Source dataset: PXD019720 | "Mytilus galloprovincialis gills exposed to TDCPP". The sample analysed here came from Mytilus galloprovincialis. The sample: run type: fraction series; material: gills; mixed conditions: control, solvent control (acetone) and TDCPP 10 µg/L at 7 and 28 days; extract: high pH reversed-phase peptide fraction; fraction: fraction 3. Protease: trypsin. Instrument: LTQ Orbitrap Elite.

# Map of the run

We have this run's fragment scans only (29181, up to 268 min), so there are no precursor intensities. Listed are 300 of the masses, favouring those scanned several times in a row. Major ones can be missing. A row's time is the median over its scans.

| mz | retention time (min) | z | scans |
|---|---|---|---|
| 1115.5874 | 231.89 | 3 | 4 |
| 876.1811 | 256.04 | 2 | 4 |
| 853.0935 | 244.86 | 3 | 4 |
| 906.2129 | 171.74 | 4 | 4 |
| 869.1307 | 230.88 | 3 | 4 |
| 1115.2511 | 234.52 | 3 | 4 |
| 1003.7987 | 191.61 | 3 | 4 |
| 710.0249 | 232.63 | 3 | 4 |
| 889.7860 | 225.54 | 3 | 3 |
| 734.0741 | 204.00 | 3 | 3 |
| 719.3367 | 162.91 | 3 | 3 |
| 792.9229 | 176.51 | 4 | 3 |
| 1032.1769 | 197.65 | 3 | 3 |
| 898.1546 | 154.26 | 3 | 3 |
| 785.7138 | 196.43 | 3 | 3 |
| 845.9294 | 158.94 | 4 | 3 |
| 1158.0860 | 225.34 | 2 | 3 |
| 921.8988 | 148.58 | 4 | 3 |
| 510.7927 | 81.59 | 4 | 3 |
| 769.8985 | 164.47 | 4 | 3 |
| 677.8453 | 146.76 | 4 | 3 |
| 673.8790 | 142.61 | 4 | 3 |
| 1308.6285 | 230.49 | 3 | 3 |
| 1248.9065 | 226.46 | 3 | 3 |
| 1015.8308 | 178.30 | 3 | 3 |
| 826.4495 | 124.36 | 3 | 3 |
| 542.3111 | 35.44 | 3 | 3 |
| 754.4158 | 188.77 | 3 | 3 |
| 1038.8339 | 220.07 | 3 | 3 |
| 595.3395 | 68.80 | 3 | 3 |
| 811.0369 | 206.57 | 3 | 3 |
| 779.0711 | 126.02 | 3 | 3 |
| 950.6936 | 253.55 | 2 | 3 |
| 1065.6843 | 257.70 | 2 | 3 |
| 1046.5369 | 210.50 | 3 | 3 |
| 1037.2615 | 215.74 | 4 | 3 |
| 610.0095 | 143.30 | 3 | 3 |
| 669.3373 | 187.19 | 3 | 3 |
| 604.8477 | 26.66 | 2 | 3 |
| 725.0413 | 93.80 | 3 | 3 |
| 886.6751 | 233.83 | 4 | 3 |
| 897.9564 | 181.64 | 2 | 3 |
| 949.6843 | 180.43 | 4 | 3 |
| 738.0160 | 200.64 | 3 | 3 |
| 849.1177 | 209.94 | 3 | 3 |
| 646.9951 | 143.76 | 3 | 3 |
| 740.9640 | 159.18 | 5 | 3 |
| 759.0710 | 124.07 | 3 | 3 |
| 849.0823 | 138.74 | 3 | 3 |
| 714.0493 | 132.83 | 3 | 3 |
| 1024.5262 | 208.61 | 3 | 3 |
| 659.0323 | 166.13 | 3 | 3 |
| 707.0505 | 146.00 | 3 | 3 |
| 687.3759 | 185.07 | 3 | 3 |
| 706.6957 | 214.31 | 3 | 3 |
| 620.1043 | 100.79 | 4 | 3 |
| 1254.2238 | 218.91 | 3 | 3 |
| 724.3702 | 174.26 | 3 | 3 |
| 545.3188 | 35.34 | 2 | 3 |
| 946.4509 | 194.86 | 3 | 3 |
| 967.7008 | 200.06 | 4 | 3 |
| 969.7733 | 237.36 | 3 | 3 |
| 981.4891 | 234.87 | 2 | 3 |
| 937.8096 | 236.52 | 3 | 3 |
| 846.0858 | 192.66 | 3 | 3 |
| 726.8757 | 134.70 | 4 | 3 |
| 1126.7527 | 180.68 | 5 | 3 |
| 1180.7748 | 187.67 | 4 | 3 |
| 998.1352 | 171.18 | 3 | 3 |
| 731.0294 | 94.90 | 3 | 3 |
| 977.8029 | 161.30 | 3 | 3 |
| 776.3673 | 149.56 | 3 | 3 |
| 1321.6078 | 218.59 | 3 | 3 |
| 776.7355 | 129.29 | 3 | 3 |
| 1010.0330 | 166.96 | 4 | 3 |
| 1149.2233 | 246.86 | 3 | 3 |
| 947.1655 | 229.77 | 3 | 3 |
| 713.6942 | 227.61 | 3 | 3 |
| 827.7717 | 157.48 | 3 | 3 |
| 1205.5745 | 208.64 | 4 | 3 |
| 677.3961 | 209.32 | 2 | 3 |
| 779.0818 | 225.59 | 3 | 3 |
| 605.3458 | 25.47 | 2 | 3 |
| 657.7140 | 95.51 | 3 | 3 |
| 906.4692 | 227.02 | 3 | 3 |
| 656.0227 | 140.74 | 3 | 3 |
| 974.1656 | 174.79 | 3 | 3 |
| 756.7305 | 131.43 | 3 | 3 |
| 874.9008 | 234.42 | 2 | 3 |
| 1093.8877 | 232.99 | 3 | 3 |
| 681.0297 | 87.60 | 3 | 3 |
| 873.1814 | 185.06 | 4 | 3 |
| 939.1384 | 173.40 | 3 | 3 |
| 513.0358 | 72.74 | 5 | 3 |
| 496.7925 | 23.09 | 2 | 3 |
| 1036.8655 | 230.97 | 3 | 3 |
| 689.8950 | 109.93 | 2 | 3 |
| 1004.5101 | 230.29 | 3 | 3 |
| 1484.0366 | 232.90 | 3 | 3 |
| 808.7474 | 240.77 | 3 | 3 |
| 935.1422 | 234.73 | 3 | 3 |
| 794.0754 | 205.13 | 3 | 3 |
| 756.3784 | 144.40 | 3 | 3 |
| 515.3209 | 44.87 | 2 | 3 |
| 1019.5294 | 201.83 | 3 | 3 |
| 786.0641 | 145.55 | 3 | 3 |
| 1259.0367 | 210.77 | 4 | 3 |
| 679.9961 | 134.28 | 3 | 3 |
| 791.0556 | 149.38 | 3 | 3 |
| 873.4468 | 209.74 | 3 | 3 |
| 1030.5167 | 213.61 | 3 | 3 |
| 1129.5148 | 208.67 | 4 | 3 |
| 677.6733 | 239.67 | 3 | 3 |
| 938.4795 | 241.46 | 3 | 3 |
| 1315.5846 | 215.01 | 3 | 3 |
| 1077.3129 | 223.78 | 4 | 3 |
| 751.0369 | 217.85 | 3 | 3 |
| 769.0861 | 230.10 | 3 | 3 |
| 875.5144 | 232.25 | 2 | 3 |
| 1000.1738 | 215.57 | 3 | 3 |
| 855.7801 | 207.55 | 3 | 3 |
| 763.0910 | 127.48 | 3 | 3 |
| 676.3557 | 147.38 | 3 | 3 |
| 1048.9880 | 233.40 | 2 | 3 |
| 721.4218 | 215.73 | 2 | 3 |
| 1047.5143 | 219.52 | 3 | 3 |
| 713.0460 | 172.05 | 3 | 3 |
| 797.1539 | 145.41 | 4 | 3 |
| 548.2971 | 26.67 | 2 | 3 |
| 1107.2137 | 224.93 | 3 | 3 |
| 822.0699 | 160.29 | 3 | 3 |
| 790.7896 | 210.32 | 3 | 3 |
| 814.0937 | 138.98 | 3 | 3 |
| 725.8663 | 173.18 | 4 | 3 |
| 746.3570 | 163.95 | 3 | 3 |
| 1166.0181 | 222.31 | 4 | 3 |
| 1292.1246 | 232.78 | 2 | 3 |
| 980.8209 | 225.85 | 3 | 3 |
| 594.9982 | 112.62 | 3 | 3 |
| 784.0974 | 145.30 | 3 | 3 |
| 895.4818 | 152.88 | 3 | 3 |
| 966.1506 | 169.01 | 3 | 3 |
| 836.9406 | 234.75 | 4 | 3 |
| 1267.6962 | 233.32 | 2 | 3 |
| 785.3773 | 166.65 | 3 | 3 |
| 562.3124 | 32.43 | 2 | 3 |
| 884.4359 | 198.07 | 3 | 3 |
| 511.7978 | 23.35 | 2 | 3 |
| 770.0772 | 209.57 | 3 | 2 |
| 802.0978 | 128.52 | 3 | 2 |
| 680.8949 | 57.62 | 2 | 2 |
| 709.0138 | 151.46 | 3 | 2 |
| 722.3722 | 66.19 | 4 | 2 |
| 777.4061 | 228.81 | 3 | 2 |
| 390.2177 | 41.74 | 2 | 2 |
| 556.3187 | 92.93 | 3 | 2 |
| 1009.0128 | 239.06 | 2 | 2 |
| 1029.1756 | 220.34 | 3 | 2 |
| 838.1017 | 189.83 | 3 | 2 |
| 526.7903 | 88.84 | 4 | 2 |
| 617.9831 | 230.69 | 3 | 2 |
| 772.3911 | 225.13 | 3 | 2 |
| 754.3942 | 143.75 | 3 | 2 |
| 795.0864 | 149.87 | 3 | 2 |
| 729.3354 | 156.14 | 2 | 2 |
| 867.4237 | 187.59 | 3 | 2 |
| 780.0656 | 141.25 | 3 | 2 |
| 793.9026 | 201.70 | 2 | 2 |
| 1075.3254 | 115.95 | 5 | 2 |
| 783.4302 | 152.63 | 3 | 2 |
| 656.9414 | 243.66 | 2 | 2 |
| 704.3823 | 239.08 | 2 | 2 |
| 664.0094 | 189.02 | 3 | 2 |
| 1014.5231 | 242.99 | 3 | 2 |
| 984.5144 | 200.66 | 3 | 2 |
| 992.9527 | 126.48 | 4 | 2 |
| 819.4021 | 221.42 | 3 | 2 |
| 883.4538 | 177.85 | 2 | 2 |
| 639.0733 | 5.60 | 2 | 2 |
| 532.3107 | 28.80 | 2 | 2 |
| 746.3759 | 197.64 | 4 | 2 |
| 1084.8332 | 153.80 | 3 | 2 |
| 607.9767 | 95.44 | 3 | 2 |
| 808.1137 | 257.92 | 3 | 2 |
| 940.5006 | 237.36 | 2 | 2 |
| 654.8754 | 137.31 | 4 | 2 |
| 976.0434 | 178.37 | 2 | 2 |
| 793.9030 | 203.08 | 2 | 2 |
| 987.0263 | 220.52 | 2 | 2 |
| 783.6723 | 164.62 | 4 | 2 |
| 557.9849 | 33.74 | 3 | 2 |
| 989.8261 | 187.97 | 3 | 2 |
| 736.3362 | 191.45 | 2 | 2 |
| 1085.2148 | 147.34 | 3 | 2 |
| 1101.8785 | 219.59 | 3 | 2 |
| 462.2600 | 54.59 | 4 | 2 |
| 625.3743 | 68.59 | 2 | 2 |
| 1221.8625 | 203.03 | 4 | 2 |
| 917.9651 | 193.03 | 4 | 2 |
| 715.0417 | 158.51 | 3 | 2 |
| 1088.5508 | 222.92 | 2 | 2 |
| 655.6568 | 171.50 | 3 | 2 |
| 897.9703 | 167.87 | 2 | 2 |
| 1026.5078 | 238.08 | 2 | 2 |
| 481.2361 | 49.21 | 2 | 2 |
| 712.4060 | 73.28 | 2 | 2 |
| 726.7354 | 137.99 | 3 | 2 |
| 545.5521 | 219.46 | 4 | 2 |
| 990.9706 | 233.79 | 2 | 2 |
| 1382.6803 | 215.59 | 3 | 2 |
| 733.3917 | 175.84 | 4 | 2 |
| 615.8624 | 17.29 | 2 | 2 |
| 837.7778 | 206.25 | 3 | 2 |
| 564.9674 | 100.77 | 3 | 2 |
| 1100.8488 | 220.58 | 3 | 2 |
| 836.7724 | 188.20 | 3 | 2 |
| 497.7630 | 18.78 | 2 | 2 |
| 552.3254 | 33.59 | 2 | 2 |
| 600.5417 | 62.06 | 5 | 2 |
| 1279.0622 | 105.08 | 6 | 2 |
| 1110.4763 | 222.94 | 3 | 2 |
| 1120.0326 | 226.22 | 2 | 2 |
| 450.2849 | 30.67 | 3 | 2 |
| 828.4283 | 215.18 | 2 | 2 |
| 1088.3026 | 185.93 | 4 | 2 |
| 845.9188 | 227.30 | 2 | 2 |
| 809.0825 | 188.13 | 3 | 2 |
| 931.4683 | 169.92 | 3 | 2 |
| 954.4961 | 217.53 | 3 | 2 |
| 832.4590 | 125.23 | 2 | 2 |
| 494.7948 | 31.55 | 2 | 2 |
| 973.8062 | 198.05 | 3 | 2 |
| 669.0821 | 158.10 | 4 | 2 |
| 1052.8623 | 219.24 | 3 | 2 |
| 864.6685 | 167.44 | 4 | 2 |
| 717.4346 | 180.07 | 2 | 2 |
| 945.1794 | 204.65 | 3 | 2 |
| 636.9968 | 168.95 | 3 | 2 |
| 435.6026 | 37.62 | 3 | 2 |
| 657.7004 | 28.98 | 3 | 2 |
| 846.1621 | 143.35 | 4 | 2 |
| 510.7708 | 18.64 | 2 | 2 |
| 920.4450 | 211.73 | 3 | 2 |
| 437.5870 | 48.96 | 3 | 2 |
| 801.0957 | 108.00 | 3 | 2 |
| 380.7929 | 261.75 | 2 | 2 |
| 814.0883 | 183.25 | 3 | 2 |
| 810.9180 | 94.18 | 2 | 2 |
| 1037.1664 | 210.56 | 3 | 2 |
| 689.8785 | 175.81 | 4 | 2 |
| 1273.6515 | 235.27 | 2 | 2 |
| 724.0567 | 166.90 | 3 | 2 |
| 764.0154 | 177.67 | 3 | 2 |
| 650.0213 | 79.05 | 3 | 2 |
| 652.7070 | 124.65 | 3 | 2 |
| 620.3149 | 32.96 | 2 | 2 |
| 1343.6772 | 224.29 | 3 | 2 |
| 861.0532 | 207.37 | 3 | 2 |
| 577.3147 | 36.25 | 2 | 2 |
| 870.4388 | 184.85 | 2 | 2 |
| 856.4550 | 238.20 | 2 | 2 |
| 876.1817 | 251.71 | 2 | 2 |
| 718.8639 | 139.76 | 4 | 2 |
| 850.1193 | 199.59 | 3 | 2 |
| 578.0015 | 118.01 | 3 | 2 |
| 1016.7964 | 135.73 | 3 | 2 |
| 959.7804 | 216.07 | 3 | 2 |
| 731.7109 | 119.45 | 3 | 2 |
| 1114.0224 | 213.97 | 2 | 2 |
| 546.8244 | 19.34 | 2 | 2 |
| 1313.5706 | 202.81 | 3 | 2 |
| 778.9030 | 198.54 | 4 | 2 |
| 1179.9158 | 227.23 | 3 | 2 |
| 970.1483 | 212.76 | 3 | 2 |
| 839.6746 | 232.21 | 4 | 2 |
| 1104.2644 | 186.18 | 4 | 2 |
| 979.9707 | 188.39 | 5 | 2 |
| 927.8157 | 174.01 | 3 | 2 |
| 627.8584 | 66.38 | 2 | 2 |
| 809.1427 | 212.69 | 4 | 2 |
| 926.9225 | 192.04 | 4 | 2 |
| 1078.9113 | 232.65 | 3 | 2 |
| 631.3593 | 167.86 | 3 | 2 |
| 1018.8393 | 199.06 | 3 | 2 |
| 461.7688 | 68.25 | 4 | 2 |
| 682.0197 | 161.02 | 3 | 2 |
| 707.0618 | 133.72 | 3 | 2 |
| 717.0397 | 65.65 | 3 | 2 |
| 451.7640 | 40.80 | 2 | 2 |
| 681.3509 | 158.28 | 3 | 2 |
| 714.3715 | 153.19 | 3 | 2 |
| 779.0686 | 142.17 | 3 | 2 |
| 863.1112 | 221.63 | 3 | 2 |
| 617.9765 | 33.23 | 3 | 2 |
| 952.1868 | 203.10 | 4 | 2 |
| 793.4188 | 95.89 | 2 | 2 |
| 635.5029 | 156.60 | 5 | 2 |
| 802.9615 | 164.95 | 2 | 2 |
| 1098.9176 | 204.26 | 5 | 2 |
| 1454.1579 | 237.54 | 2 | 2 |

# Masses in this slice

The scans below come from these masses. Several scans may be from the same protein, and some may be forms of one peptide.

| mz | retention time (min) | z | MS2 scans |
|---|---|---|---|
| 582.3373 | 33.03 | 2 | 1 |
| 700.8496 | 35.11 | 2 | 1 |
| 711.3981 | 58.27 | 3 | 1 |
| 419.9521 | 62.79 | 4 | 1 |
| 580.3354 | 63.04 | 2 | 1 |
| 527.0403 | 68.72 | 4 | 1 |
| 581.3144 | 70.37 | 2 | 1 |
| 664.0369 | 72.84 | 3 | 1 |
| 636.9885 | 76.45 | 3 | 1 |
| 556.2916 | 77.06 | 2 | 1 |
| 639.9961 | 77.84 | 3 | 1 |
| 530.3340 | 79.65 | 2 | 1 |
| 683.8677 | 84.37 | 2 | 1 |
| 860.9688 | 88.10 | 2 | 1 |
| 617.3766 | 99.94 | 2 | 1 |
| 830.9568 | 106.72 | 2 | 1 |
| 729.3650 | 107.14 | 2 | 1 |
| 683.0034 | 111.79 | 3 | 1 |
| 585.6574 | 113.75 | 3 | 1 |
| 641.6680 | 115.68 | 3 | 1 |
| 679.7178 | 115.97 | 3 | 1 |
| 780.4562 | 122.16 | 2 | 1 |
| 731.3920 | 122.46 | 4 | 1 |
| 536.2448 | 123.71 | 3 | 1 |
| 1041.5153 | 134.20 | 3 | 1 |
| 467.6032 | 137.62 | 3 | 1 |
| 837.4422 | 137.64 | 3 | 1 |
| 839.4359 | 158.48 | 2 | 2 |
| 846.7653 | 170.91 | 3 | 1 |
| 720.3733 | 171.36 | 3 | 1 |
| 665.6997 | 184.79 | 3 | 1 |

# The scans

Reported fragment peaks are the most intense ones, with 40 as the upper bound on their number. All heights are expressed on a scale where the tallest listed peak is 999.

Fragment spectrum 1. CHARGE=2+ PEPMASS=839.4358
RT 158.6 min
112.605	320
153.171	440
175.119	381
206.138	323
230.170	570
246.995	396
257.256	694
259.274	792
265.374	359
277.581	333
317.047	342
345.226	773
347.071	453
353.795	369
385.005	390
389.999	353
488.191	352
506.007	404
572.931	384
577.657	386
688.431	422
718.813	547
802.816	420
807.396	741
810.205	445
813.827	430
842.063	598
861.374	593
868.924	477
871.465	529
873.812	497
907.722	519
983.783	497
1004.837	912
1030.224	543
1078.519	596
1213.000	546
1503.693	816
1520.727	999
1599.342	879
Assignment: (+229.16)-LQEVGDFAEDIGR (0.90)
Fragment ions:
mz,ion
175.119,y(1)
345.226,y(3)
807.396,y(7)
1078.519,y(10)
871.465,b(6)
230.170,tag ion

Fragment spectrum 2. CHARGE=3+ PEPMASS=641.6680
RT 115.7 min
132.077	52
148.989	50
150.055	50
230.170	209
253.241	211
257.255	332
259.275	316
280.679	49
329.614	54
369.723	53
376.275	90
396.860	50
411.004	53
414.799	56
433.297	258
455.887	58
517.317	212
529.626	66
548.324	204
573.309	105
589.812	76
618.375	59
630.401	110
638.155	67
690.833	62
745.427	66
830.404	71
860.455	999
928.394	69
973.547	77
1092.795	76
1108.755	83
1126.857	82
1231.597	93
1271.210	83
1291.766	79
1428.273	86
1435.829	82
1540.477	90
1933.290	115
Assignment: (+229.16)-SVTIDDIC(+57.02)NQN(+0.98)GK(+229.16) (0.90)
Fragment ions:
mz,ion
376.275,y(1)
433.297,y(2)
548.324,y(3)
517.317,b(3)
630.401,b(4)
745.427,b(5)
860.455,b(6)
973.547,b(7)
230.170,tag ion

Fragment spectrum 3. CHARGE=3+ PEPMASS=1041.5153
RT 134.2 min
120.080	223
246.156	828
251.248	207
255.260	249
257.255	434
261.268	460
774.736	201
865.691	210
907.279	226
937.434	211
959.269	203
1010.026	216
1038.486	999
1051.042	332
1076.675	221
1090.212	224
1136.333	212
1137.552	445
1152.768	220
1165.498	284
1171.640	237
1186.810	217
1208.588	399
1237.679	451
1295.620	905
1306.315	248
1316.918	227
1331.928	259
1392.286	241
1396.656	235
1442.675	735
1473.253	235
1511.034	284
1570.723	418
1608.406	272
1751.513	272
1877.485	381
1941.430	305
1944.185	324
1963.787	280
Assignment: (+229.16)-SK(+229.16)YTSPDGEEQFSAVTQFEATDAR (0.90)
Fragment ions:
mz,ion
246.156,y(2)
937.434,y(8)
1038.486,y(9)
1137.552,y(10)
1208.588,y(11)
1295.620,y(12)
1442.675,y(13)
1237.679,b(7)
120.080,Imm-F

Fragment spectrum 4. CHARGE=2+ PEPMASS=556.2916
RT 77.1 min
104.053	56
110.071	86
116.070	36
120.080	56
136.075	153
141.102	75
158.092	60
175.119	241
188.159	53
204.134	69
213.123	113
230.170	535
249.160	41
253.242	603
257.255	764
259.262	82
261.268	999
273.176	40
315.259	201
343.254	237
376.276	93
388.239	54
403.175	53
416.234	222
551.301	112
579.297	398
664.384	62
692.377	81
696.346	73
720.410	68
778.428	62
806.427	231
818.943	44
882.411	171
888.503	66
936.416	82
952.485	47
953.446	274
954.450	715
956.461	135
Assignment: (+229.16)-GEYINMR (0.98)
Fragment ions:
mz,ion
175.119,y(1)
696.346,y(5)
416.234,b(2)
579.297,b(3)
692.377,b(4)
806.427,b(5)
158.092,y(1)-NH3
403.175,y(3)-NH3
388.239,a(2)
551.301,a(3)
664.384,a(4)
778.428,a(5)
104.053,Imm-M
136.075,Imm-Y
230.170,tag ion

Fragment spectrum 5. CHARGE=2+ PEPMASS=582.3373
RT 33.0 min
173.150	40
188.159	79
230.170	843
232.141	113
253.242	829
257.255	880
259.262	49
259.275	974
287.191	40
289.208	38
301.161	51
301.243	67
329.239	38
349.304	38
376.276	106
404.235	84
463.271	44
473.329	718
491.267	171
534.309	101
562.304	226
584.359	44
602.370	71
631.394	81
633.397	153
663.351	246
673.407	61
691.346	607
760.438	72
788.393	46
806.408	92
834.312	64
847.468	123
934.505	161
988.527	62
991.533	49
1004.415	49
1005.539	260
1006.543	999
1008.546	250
Assignment: (+229.16)-SSSAEPK(+229.16) (0.99)
Fragment ions:
mz,ion
376.276,y(1)
473.329,y(2)
602.370,y(3)
673.407,y(4)
760.438,y(5)
847.468,y(6)
404.235,b(2)
491.267,b(3)
562.304,b(4)
691.346,b(5)
788.393,b(6)
584.359,y(3)-H2O
289.208,a(1)
463.271,a(3)
534.309,a(4)
663.351,a(5)
230.170,tag ion

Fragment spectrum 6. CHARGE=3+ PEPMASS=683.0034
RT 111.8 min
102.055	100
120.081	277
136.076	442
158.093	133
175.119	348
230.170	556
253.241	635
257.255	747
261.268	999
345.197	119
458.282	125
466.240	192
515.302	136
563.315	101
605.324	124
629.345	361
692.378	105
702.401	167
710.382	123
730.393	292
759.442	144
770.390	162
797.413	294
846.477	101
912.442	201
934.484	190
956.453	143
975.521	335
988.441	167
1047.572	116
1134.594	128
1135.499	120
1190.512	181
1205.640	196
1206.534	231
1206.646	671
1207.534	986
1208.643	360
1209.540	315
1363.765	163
Assignment: (+229.16)-DIGNTYNQN(+0.98)SFTSTVR (0.95)
Fragment ions:
mz,ion
175.119,y(1)
563.315,y(5)
710.382,y(6)
797.413,y(7)
912.442,y(8)
345.197,b(1)
458.282,b(2)
515.302,b(3)
629.345,b(4)
730.393,b(5)
158.093,y(1)-NH3
692.378,y(6)-H2O
702.401,a(5)
120.081,Imm-F
136.076,Imm-Y
230.170,tag ion

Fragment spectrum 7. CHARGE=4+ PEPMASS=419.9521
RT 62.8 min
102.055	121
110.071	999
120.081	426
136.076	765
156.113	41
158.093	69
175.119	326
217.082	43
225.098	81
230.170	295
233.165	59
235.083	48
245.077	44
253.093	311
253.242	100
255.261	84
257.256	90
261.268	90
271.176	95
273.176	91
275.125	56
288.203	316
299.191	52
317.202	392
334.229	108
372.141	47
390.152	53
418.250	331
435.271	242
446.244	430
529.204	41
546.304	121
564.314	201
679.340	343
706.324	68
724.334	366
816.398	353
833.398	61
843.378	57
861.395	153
Assignment: (+229.16)-SEYDHHDEFLR (0.99)
Fragment ions:
mz,ion
175.119,y(1)
288.203,y(2)
435.271,y(3)
564.314,y(4)
679.340,y(5)
816.398,y(6)
317.202,b(1)
446.244,b(2)
724.334,b(4)
861.395,b(5)
158.093,y(1)-NH3
271.176,y(2)-NH3
546.304,y(4)-H2O
706.324,b(4)-H2O
843.378,b(5)-H2O
418.250,a(2)
833.398,a(5)
217.082,int. DE-CO
225.098,int. DH-CO
245.077,int. DE
253.093,int. DH
275.125,int. HH
390.152,int. DHH
529.204,int. HDEF
102.055,Imm-E
110.071,Imm-H
120.081,Imm-F
136.076,Imm-Y
230.170,tag ion

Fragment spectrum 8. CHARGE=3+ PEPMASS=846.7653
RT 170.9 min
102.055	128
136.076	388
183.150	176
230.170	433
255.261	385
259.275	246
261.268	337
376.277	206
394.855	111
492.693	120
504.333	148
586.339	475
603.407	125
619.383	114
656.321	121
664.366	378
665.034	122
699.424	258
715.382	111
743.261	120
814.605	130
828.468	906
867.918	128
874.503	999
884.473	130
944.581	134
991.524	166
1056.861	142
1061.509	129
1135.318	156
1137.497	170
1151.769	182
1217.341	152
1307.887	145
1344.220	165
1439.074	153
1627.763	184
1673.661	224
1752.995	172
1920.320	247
Assignment: (+229.16)-IQDLEYGSDGELDPLC(+57.02)QK(+229.16) (0.90)
Fragment ions:
mz,ion
376.277,y(1)
504.333,y(2)
664.366,y(3)
874.503,y(5)
586.339,b(3)
699.424,b(4)
828.468,b(5)
991.524,b(6)
102.055,Imm-E
136.076,Imm-Y
230.170,tag ion

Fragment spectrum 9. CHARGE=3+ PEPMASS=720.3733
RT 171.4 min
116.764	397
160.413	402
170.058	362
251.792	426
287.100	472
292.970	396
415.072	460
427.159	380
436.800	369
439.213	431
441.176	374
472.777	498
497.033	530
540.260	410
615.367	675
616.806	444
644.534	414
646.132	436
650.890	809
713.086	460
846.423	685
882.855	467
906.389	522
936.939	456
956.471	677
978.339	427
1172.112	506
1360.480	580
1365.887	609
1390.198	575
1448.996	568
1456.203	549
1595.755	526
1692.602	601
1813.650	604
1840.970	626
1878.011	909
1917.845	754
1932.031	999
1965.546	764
Assignment: (+229.16)-VAMEGELLMDNAPEIAAR (0.60)
Fragment ions:
mz,ion
956.471,y(9)
846.423,b(6)

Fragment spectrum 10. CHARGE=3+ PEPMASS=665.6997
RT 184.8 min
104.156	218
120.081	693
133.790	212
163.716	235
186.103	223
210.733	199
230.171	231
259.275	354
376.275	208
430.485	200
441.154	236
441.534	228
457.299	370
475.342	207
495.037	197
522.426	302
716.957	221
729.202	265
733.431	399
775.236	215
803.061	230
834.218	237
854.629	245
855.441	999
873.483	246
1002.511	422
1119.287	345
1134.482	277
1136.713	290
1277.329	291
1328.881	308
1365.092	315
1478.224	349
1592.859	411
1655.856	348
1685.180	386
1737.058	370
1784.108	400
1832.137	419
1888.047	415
Assignment: (+229.16)-QVPDADFFIEEVK(+229.16) (0.99)
Fragment ions:
mz,ion
376.275,y(1)
475.342,y(2)
733.431,y(4)
457.299,b(2)
855.441,b(6)
1002.511,b(7)
120.081,Imm-F
230.171,tag ion

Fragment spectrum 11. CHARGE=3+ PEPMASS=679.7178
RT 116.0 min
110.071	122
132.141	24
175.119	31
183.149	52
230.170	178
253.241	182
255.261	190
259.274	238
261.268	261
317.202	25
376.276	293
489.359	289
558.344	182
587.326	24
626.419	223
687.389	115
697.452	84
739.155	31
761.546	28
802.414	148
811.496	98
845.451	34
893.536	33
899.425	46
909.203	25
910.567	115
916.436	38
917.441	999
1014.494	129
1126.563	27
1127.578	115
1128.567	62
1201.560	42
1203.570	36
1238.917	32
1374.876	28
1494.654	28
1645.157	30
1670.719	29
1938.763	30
Assignment: (+229.16)-SQLEDDPIVNAHLK(+229.16) (0.99)
Fragment ions:
mz,ion
376.276,y(1)
489.359,y(2)
626.419,y(3)
697.452,y(4)
811.496,y(5)
910.567,y(6)
317.202,b(1)
558.344,b(3)
687.389,b(4)
802.414,b(5)
917.441,b(6)
1014.494,b(7)
1127.578,b(8)
893.536,y(6)-NH3
899.425,b(6)-H2O
110.071,Imm-H
230.170,tag ion

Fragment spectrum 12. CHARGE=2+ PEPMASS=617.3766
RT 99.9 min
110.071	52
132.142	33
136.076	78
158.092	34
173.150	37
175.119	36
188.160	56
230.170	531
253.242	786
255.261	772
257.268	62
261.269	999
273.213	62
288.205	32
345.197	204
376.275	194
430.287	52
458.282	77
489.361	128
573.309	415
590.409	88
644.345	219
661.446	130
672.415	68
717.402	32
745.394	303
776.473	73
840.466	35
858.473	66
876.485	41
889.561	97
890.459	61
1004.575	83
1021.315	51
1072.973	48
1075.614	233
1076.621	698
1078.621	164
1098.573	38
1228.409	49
Assignment: (+229.16)-DLDATIK(+229.16) (0.98)
Fragment ions:
mz,ion
376.275,y(1)
489.361,y(2)
590.409,y(3)
661.446,y(4)
776.473,y(5)
889.561,y(6)
345.197,b(1)
458.282,b(2)
573.309,b(3)
644.345,b(4)
745.394,b(5)
858.473,b(6)
840.466,b(6)-H2O
430.287,a(2)
717.402,a(5)
230.170,tag ion

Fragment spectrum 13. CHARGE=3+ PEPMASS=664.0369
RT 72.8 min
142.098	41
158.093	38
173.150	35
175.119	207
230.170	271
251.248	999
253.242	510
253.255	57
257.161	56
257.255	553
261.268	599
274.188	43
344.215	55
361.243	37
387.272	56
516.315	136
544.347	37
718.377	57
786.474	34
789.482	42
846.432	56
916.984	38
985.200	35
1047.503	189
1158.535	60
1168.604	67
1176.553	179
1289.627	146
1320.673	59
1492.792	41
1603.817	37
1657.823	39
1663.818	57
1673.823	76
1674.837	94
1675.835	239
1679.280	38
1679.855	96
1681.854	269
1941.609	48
Assignment: (+229.16)-NK(+229.16)LESNQSDEIVR (0.99)
Fragment ions:
mz,ion
175.119,y(1)
274.188,y(2)
387.272,y(3)
516.315,y(4)
718.377,y(6)
846.432,y(7)
1047.503,y(9)
1176.553,y(10)
1289.627,y(11)
344.215,b(1)
1603.817,b(10)
158.093,y(1)-NH3
257.161,y(2)-NH3
1158.535,y(10)-H2O
230.170,tag ion

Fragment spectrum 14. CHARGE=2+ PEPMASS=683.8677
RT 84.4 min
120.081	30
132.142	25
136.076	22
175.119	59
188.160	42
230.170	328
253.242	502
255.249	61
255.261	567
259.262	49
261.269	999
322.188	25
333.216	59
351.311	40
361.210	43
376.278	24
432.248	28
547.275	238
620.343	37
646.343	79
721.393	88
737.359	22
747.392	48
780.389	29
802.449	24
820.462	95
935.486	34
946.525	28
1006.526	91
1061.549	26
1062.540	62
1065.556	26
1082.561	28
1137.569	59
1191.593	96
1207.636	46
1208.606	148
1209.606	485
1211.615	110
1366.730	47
Assignment: (+229.16)-MADVTK(+229.16)DE (0.85)
Fragment ions:
mz,ion
620.343,y(3)
721.393,y(4)
820.462,y(5)
935.486,y(6)
1006.526,y(7)
361.210,b(1)
432.248,b(2)
547.275,b(3)
646.343,b(4)
747.392,b(5)
802.449,y(5)-H2O
333.216,a(1)
1366.730,p
230.170,tag ion

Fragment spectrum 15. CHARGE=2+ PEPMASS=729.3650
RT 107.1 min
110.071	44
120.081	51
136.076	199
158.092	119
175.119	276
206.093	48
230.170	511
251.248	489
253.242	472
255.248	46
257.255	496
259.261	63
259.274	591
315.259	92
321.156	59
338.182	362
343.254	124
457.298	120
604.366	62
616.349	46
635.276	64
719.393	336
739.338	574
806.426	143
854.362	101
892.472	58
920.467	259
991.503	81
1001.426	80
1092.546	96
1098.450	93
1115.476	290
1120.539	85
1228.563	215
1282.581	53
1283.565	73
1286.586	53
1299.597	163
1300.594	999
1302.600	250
Assignment: (+229.16)-LNFDSNAEYR (0.99)
Fragment ions:
mz,ion
175.119,y(1)
338.182,y(2)
739.338,y(6)
854.362,y(7)
1001.426,y(8)
1115.476,y(9)
343.254,b(1)
457.298,b(2)
604.366,b(3)
719.393,b(4)
806.426,b(5)
920.467,b(6)
991.503,b(7)
1120.539,b(8)
158.092,y(1)-NH3
321.156,y(2)-NH3
635.276,y(5)-NH3
1098.450,y(9)-NH3
315.259,a(1)
892.472,a(6)
1092.546,a(8)
120.081,Imm-F
136.076,Imm-Y
230.170,tag ion

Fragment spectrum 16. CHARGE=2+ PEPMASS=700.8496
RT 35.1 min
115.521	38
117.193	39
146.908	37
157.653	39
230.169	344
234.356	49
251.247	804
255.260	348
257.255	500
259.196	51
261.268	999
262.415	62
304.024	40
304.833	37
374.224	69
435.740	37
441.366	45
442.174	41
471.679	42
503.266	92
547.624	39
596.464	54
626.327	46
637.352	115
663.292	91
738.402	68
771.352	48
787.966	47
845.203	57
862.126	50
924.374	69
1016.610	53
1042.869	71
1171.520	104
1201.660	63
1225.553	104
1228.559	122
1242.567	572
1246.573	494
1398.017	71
Assignment: (+229.16)-GSEC(+57.02)TC(+57.02)TK(+229.16) (0.90)
Fragment ions:
mz,ion
637.352,y(3)
738.402,y(4)
374.224,b(2)
503.266,b(3)
663.292,b(4)
924.374,b(6)
259.196,a(1)
230.169,tag ion

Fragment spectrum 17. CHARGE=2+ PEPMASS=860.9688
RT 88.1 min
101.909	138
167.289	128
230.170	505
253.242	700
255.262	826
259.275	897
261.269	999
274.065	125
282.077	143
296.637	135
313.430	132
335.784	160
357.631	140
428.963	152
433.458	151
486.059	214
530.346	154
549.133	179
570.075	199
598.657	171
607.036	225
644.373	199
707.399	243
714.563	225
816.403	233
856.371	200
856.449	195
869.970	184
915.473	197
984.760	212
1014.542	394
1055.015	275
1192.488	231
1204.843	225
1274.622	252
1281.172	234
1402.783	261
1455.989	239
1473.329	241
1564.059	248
Assignment: (+229.16)-NQEQSVVMEAK(+229.16) (0.90)
Fragment ions:
mz,ion
707.399,y(4)
816.403,b(5)
915.473,b(6)
1014.542,b(7)
1274.622,b(9)
230.170,tag ion

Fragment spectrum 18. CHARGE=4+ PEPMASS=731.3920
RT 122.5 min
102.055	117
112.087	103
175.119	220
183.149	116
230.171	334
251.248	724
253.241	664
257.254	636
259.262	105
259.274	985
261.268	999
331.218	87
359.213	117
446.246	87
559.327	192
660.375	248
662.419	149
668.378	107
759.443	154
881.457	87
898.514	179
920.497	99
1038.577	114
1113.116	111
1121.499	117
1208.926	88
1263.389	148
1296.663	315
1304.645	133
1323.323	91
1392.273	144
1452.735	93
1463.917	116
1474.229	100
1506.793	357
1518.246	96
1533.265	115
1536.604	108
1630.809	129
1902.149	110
Assignment: (+229.16)-ESLTVRPDSTTPLEETEEFK(+229.16)R (0.90)
Fragment ions:
mz,ion
175.119,y(1)
1038.577,y(6)
1296.663,y(8)
1506.793,y(10)
359.213,b(1)
446.246,b(2)
559.327,b(3)
660.375,b(4)
759.443,b(5)
662.419,y(3)-NH3
920.497,y(5)-NH3
898.514,b(6)-NH3
331.218,a(1)
102.055,Imm-E
112.087,Imm-R-NH3
230.171,tag ion

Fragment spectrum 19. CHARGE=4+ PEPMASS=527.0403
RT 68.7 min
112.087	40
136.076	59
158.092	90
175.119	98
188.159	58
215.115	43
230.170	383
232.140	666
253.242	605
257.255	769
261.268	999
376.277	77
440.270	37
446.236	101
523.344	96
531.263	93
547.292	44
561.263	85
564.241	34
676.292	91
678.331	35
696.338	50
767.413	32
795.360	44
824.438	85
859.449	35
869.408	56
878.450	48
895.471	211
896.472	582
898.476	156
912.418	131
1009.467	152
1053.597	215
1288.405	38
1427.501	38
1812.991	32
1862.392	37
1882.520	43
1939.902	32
Assignment: (+229.16)-YK(+229.16)EVTPPRDDVDGR (0.99)
Fragment ions:
mz,ion
175.119,y(1)
232.140,y(2)
446.236,y(4)
561.263,y(5)
676.292,y(6)
678.331,y(12)++
440.270,b(3)++
158.092,y(1)-NH3
215.115,y(2)-NH3
912.418,y(8)-NH3
1009.467,y(9)-NH3
112.087,Imm-R-NH3
136.076,Imm-Y
230.170,tag ion

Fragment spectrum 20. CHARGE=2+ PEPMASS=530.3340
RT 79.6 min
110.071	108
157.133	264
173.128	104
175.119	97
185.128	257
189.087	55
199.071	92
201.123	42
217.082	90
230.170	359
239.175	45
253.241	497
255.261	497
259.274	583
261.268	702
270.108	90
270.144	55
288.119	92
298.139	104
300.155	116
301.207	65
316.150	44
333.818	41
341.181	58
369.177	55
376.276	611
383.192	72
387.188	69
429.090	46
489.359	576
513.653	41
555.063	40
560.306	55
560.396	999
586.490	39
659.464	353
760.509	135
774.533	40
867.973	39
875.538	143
Assignment: LADTVAIK(+229.16) (0.99)
Fragment ions:
mz,ion
376.276,y(1)
489.359,y(2)
560.396,y(3)
659.464,y(4)
760.509,y(5)
875.538,y(6)
185.128,b(2)
300.155,b(3)
383.192,b(4)-H2O
157.133,a(2)
173.128,int. TV-CO
189.087,int. DT-CO
199.071,int. DT-H2O
201.123,int. TV
217.082,int. DT
270.108,int. ADT-H2O
288.119,int. ADT
298.139,int. DTV-H2O
316.150,int. DTV
387.188,int. ADTV
230.170,tag ion

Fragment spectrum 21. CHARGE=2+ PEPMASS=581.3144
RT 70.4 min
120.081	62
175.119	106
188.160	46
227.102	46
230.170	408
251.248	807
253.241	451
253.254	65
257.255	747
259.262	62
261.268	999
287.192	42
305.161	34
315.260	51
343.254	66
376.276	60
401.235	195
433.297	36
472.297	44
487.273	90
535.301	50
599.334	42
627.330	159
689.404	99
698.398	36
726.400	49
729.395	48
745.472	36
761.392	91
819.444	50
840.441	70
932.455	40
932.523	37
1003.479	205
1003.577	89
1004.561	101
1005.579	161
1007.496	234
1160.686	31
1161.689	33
Assignment: (+229.16)-GNPEVNFR (0.90)
Fragment ions:
mz,ion
175.119,y(1)
535.301,y(4)
761.392,y(6)
287.192,b(1)
401.235,b(2)
627.330,b(4)
726.400,b(5)
840.441,b(6)
305.161,y(2)-NH3
599.334,a(4)
698.398,a(5)
120.081,Imm-F
230.170,tag ion

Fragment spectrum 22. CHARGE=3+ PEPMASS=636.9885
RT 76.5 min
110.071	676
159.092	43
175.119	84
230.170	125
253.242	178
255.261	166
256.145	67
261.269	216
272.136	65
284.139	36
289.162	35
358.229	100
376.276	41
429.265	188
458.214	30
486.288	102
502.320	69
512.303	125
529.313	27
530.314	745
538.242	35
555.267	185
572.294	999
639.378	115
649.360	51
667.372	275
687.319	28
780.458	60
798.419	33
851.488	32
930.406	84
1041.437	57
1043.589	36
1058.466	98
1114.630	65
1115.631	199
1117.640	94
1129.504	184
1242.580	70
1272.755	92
Assignment: (+229.16)-QATHLAQNEDPWNR (0.99)
Fragment ions:
mz,ion
175.119,y(1)
289.162,y(2)
572.294,y(4)
687.319,y(5)
930.406,y(7)
1058.466,y(8)
1129.504,y(9)
1242.580,y(10)
358.229,b(1)
429.265,b(2)
530.314,b(3)
667.372,b(4)
780.458,b(5)
851.488,b(6)
272.136,y(2)-NH3
458.214,y(3)-NH3
555.267,y(4)-NH3
1041.437,y(8)-NH3
512.303,b(3)-H2O
649.360,b(4)-H2O
502.320,a(3)
639.378,a(4)
256.145,int. PW-CO
284.139,int. PW
110.071,Imm-H
159.092,Imm-W
230.170,tag ion

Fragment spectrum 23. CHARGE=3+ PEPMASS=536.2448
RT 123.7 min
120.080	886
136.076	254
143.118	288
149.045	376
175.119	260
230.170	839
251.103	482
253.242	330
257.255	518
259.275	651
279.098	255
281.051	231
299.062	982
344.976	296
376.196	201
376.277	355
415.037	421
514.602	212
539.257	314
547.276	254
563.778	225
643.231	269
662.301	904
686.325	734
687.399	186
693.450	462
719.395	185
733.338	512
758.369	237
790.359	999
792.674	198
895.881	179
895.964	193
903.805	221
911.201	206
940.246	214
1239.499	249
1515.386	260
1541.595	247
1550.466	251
Assignment: (+229.16)-DMADAGMFYSNR (0.99)
Fragment ions:
mz,ion
175.119,y(1)
376.196,y(3)
539.257,y(4)
686.325,y(5)
547.276,b(3)
662.301,b(4)
733.338,b(5)
790.359,b(6)
120.080,Imm-F
136.076,Imm-Y
230.170,tag ion

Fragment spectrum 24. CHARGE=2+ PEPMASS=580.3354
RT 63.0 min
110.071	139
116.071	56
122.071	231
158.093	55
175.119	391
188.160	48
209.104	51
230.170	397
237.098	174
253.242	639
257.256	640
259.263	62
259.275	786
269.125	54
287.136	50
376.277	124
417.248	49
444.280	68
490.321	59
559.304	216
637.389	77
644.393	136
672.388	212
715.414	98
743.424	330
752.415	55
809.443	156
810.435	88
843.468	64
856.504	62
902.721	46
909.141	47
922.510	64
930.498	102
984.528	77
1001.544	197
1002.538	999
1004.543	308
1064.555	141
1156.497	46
Assignment: (+229.16)-SQNLALER (0.99)
Fragment ions:
mz,ion
175.119,y(1)
417.248,y(3)
715.414,y(6)
843.468,y(7)
559.304,b(3)
672.388,b(4)
743.424,b(5)
856.504,b(6)
158.093,y(1)-NH3
287.136,y(2)-NH3
644.393,a(4)
230.170,tag ion

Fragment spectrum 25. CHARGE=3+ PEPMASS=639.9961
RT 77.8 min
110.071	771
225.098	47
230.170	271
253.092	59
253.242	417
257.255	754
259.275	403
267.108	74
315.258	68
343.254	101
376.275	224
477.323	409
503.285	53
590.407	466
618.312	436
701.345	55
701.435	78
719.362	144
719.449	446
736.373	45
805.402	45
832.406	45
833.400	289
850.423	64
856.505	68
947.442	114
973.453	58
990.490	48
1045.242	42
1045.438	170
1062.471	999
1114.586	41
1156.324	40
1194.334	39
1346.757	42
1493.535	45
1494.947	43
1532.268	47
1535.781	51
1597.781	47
Assignment: (+229.16)-LC(+57.02)DTNNDHELTK(+229.16) (0.99)
Fragment ions:
mz,ion
376.275,y(1)
477.323,y(2)
590.407,y(3)
719.449,y(4)
856.505,y(5)
343.254,b(1)
503.285,b(2)
618.312,b(3)
719.362,b(4)
833.400,b(5)
947.442,b(6)
1062.471,b(7)
701.435,y(4)-H2O
701.345,b(4)-H2O
1045.438,b(7)-NH3
315.258,a(1)
805.402,a(5)
225.098,int. DH-CO
253.092,int. DH
267.108,int. HE
110.071,Imm-H
230.170,tag ion

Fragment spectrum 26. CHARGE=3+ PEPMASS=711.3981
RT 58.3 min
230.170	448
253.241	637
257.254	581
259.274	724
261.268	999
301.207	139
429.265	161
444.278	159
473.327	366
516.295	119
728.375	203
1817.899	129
Assignment: (+229.16)-AQSPDEGASETK(+229.16)PK(+229.16) (0.90)
Fragment ions:
mz,ion
473.327,y(2)
301.207,b(1)
429.265,b(2)
516.295,b(3)
728.375,b(5)
230.170,tag ion

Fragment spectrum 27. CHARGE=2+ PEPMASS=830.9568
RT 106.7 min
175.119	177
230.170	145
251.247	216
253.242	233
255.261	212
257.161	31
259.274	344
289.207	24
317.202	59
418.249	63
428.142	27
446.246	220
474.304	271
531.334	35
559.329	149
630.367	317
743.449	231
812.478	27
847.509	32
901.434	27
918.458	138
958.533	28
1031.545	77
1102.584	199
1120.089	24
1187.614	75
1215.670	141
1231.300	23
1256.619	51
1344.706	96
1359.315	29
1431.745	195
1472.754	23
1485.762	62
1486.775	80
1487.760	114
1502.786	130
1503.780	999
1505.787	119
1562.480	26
Assignment: (+229.16)-SEIALSQNDSIVR (0.99)
Fragment ions:
mz,ion
175.119,y(1)
474.304,y(4)
918.458,y(8)
1031.545,y(9)
1102.584,y(10)
1215.670,y(11)
1344.706,y(12)
317.202,b(1)
446.246,b(2)
559.329,b(3)
630.367,b(4)
743.449,b(5)
958.533,b(7)
1187.614,b(9)
1486.775,b(12)
257.161,y(2)-NH3
901.434,y(8)-NH3
812.478,b(6)-H2O
1256.619,b(10)-H2O
289.207,a(1)
418.249,a(2)
531.334,a(3)
230.170,tag ion

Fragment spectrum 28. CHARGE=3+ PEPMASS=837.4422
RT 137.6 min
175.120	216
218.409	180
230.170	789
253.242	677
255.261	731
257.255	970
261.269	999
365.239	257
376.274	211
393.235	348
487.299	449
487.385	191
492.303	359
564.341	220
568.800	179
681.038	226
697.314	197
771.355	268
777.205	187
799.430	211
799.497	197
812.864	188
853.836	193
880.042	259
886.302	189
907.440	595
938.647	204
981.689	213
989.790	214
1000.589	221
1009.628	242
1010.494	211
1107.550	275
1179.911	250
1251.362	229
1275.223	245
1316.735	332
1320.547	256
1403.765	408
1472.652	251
Assignment: (+229.16)-YVANDDTVSEDLK(+229.16)DQLAR (0.90)
Fragment ions:
mz,ion
175.120,y(1)
487.299,y(4)
1316.735,y(9)
1403.765,y(10)
393.235,b(1)
492.303,b(2)
907.440,b(6)
1107.550,b(8)
365.239,a(1)
230.170,tag ion

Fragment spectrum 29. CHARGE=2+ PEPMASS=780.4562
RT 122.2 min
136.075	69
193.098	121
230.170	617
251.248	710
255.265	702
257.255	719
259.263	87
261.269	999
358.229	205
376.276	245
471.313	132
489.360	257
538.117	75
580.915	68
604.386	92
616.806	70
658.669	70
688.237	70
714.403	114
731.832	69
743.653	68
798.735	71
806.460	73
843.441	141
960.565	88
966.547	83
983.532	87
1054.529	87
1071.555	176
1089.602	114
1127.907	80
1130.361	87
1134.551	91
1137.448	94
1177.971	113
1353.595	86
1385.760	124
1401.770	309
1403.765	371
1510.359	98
Assignment: (+229.16)-QLENEIDLK(+229.16) (0.99)
Fragment ions:
mz,ion
376.276,y(1)
489.360,y(2)
604.386,y(3)
960.565,y(6)
1089.602,y(7)
358.229,b(1)
471.313,b(2)
714.403,b(4)
843.441,b(5)
1071.555,b(7)
1054.529,b(7)-NH3
230.170,tag ion

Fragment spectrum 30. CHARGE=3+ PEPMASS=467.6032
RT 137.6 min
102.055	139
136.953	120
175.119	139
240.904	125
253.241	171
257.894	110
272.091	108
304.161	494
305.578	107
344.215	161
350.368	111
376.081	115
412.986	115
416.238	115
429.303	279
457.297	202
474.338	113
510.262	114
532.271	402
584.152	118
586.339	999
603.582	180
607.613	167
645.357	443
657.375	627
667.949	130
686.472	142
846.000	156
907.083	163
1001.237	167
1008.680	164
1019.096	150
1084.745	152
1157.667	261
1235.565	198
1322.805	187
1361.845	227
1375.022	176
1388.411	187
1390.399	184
Assignment: (+229.16)-GGLEAVLIDER (0.99)
Fragment ions:
mz,ion
175.119,y(1)
304.161,y(2)
532.271,y(4)
645.357,y(5)
344.215,b(2)
457.297,b(3)
586.339,b(4)
657.375,b(5)
429.303,a(3)
102.055,Imm-E

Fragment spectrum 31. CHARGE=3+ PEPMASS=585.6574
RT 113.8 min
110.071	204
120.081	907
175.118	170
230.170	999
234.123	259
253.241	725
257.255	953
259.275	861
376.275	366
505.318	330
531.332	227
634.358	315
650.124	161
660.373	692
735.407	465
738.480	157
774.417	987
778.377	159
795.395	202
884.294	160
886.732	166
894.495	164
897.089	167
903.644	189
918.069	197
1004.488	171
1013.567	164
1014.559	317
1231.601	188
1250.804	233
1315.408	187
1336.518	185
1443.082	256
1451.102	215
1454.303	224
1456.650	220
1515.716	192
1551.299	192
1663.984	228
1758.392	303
Assignment: (+229.16)-VTTENFVTEEK(+229.16) (0.99)
Fragment ions:
mz,ion
376.275,y(1)
505.318,y(2)
634.358,y(3)
735.407,y(4)
531.332,b(3)
660.373,b(4)
774.417,b(5)
120.081,Imm-F
230.170,tag ion

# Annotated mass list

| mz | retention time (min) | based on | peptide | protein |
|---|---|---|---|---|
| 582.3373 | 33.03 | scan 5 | (+229.16)-SSSAEPK(+229.16) | IF rod domain-containing protein (A0A8B6FYZ0) |
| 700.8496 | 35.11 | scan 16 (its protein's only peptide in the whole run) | (+229.16)-GSEC(+57.02)TC(+57.02)TK(+229.16) | Uncharacterized protein (A0A8B6DP87) (rests on one peptide) |
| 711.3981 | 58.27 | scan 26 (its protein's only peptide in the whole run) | (+229.16)-AQSPDEGASETK(+229.16)PK(+229.16) | CUB domain-containing protein (A0A8B6FQ55) (rests on one peptide) |
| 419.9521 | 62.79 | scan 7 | (+229.16)-SEYDHHDEFLR | Uncharacterized protein (A0A8B6GU24) |
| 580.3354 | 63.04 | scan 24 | (+229.16)-SQNLALER | Cilia- and flagella-associated protein 58 central coiled coil domain-containing protein (A0A8B6DNA9) |
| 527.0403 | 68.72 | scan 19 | (+229.16)-YK(+229.16)EVTPPRDDVDGR | LIM zinc-binding domain-containing protein (A0A8B6GV25) |
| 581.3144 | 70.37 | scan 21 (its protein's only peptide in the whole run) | (+229.16)-GNPEVNFR | Uncharacterized protein (A0A8B6DMT7) (rests on one peptide) |
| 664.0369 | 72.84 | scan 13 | (+229.16)-NK(+229.16)LESNQSDEIVR | LIM zinc-binding domain-containing protein (A0A8B6GV25) |
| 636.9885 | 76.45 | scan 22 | (+229.16)-QATHLAQNEDPWNR | Uncharacterized protein (A0A8B6GU24) |
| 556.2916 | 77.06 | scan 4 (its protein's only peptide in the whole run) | (+229.16)-GEYINMR | protein-lysine 6-oxidase (A0A8B6BYT0) (rests on one peptide) |
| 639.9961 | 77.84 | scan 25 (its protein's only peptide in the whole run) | (+229.16)-LC(+57.02)DTNNDHELTK(+229.16) | Fibrinogen C-terminal domain-containing protein (A0A8B6CPQ5) (rests on one peptide) |
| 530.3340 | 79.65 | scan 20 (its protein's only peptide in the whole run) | LADTVAIK(+229.16) | Cytosolic nonspecific dipeptidase (A0A8B6FDT4) (rests on one peptide) |
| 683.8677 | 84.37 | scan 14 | (+229.16)-MADVTK(+229.16)DE | Receptor expression-enhancing protein (A0A8B6C295) |
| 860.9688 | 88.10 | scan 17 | (+229.16)-NQEQSVVMEAK(+229.16) | Aminopeptidase (A0A8B6D196) |
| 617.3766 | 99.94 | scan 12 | (+229.16)-DLDATIK(+229.16) | Cilia- and flagella-associated protein 58 central coiled coil domain-containing protein (A0A8B6DNA9) |
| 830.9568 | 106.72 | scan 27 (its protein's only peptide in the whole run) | (+229.16)-SEIALSQNDSIVR | Arp2/3 complex 41 kDa subunit (A0A8B6FA18) (rests on one peptide) |
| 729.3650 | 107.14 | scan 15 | (+229.16)-LNFDSNAEYR | Succinate--CoA ligase [ADP-forming] subunit beta, mitochondrial (A0A8B6DSZ3) |
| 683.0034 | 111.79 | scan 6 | (+229.16)-DIGNTYNQN(+0.98)SFTSTVR | IF rod domain-containing protein (A0A8B6FYZ0) |
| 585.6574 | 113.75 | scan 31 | (+229.16)-VTTENFVTEEK(+229.16) | Aminopeptidase (A0A8B6D196) |
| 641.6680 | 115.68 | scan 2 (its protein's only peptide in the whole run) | (+229.16)-SVTIDDIC(+57.02)NQN(+0.98)GK(+229.16) | Uncharacterized protein (A0A8B6EUQ5) (rests on one peptide) |
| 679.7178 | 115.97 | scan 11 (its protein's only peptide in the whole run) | (+229.16)-SQLEDDPIVNAHLK(+229.16) | 26S proteasome regulatory subunit N6 (A0A8B6CCJ8) (rests on one peptide) |
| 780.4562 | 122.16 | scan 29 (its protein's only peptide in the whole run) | (+229.16)-QLENEIDLK(+229.16) | Golgi SNAP receptor complex member 1 (A0A8B6EK43) (rests on one peptide) |
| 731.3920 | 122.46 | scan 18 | (+229.16)-ESLTVRPDSTTPLEETEEFK(+229.16)R | NADH dehydrogenase [ubiquinone] 1 beta subcomplex subunit 11, mitochondrial (A0A8B6FWT9) |
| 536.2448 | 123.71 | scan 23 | (+229.16)-DMADAGMFYSNR | Adenylyl cyclase-associated protein (A0A8B6D2D4) |
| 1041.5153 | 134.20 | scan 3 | (+229.16)-SK(+229.16)YTSPDGEEQFSAVTQFEATDAR | Aminopeptidase (A0A8B6D196) |
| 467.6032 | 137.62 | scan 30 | (+229.16)-GGLEAVLIDER | thiopurine S-methyltransferase (A0A8B6DL36) |
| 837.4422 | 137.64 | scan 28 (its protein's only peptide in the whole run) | (+229.16)-YVANDDTVSEDLK(+229.16)DQLAR | Paired amphipathic helix protein Sin3a (A0A8B6GTB7) (rests on one peptide) |
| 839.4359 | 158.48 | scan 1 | (+229.16)-LQEVGDFAEDIGR | Receptor expression-enhancing protein (A0A8B6C295) |
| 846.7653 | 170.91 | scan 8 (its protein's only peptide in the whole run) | (+229.16)-IQDLEYGSDGELDPLC(+57.02)QK(+229.16) | Uncharacterized protein (A0A8B6HJ58) (rests on one peptide) |
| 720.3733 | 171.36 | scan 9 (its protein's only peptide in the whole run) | (+229.16)-VAMEGELLMDNAPEIAAR (uncertain) | Mitochondrial proton/calcium exchanger protein (A0A8B6GYG8), if the peptide is right (rests on one peptide) |
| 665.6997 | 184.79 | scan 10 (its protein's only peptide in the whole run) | (+229.16)-QVPDADFFIEEVK(+229.16) | Integrin alpha 9 (A0A8B6HJY6) (rests on one peptide) |

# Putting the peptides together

- Scans 1 and 14: 2 peptides of Receptor expression-enhancing protein (MGAL_10B019678, A0A8B6C295). These scans cover residues 170-182 and 193-200 of its 200 residues.
- Scans 3, 17 and 31: 3 peptides of Aminopeptidase (MGAL_10B019629, A0A8B6D196). These scans cover residues 189-212, 743-753 and 879-889 of its 939 residues.
- Scans 5 and 6: 2 peptides of IF rod domain-containing protein (MGAL_10B045472, A0A8B6FYZ0). These scans cover residues 58-64 and 84-99 of its 519 residues.
- Scans 7 and 22: 2 peptides of Uncharacterized protein (MGAL_10B084806, A0A8B6GU24). These scans cover residues 36-49 and 81-91 of its 170 residues.
- Scans 12 and 24: 2 peptides of Cilia- and flagella-associated protein 58 central coiled coil domain-containing protein (MGAL_10B051439, A0A8B6DNA9). These scans cover residues 357-371 of its 876 residues.
- Scans 13 and 19: 2 peptides of LIM zinc-binding domain-containing protein (MGAL_10B005440, A0A8B6GV25). These scans cover residues 45-57 and 336-349 of its 700 residues.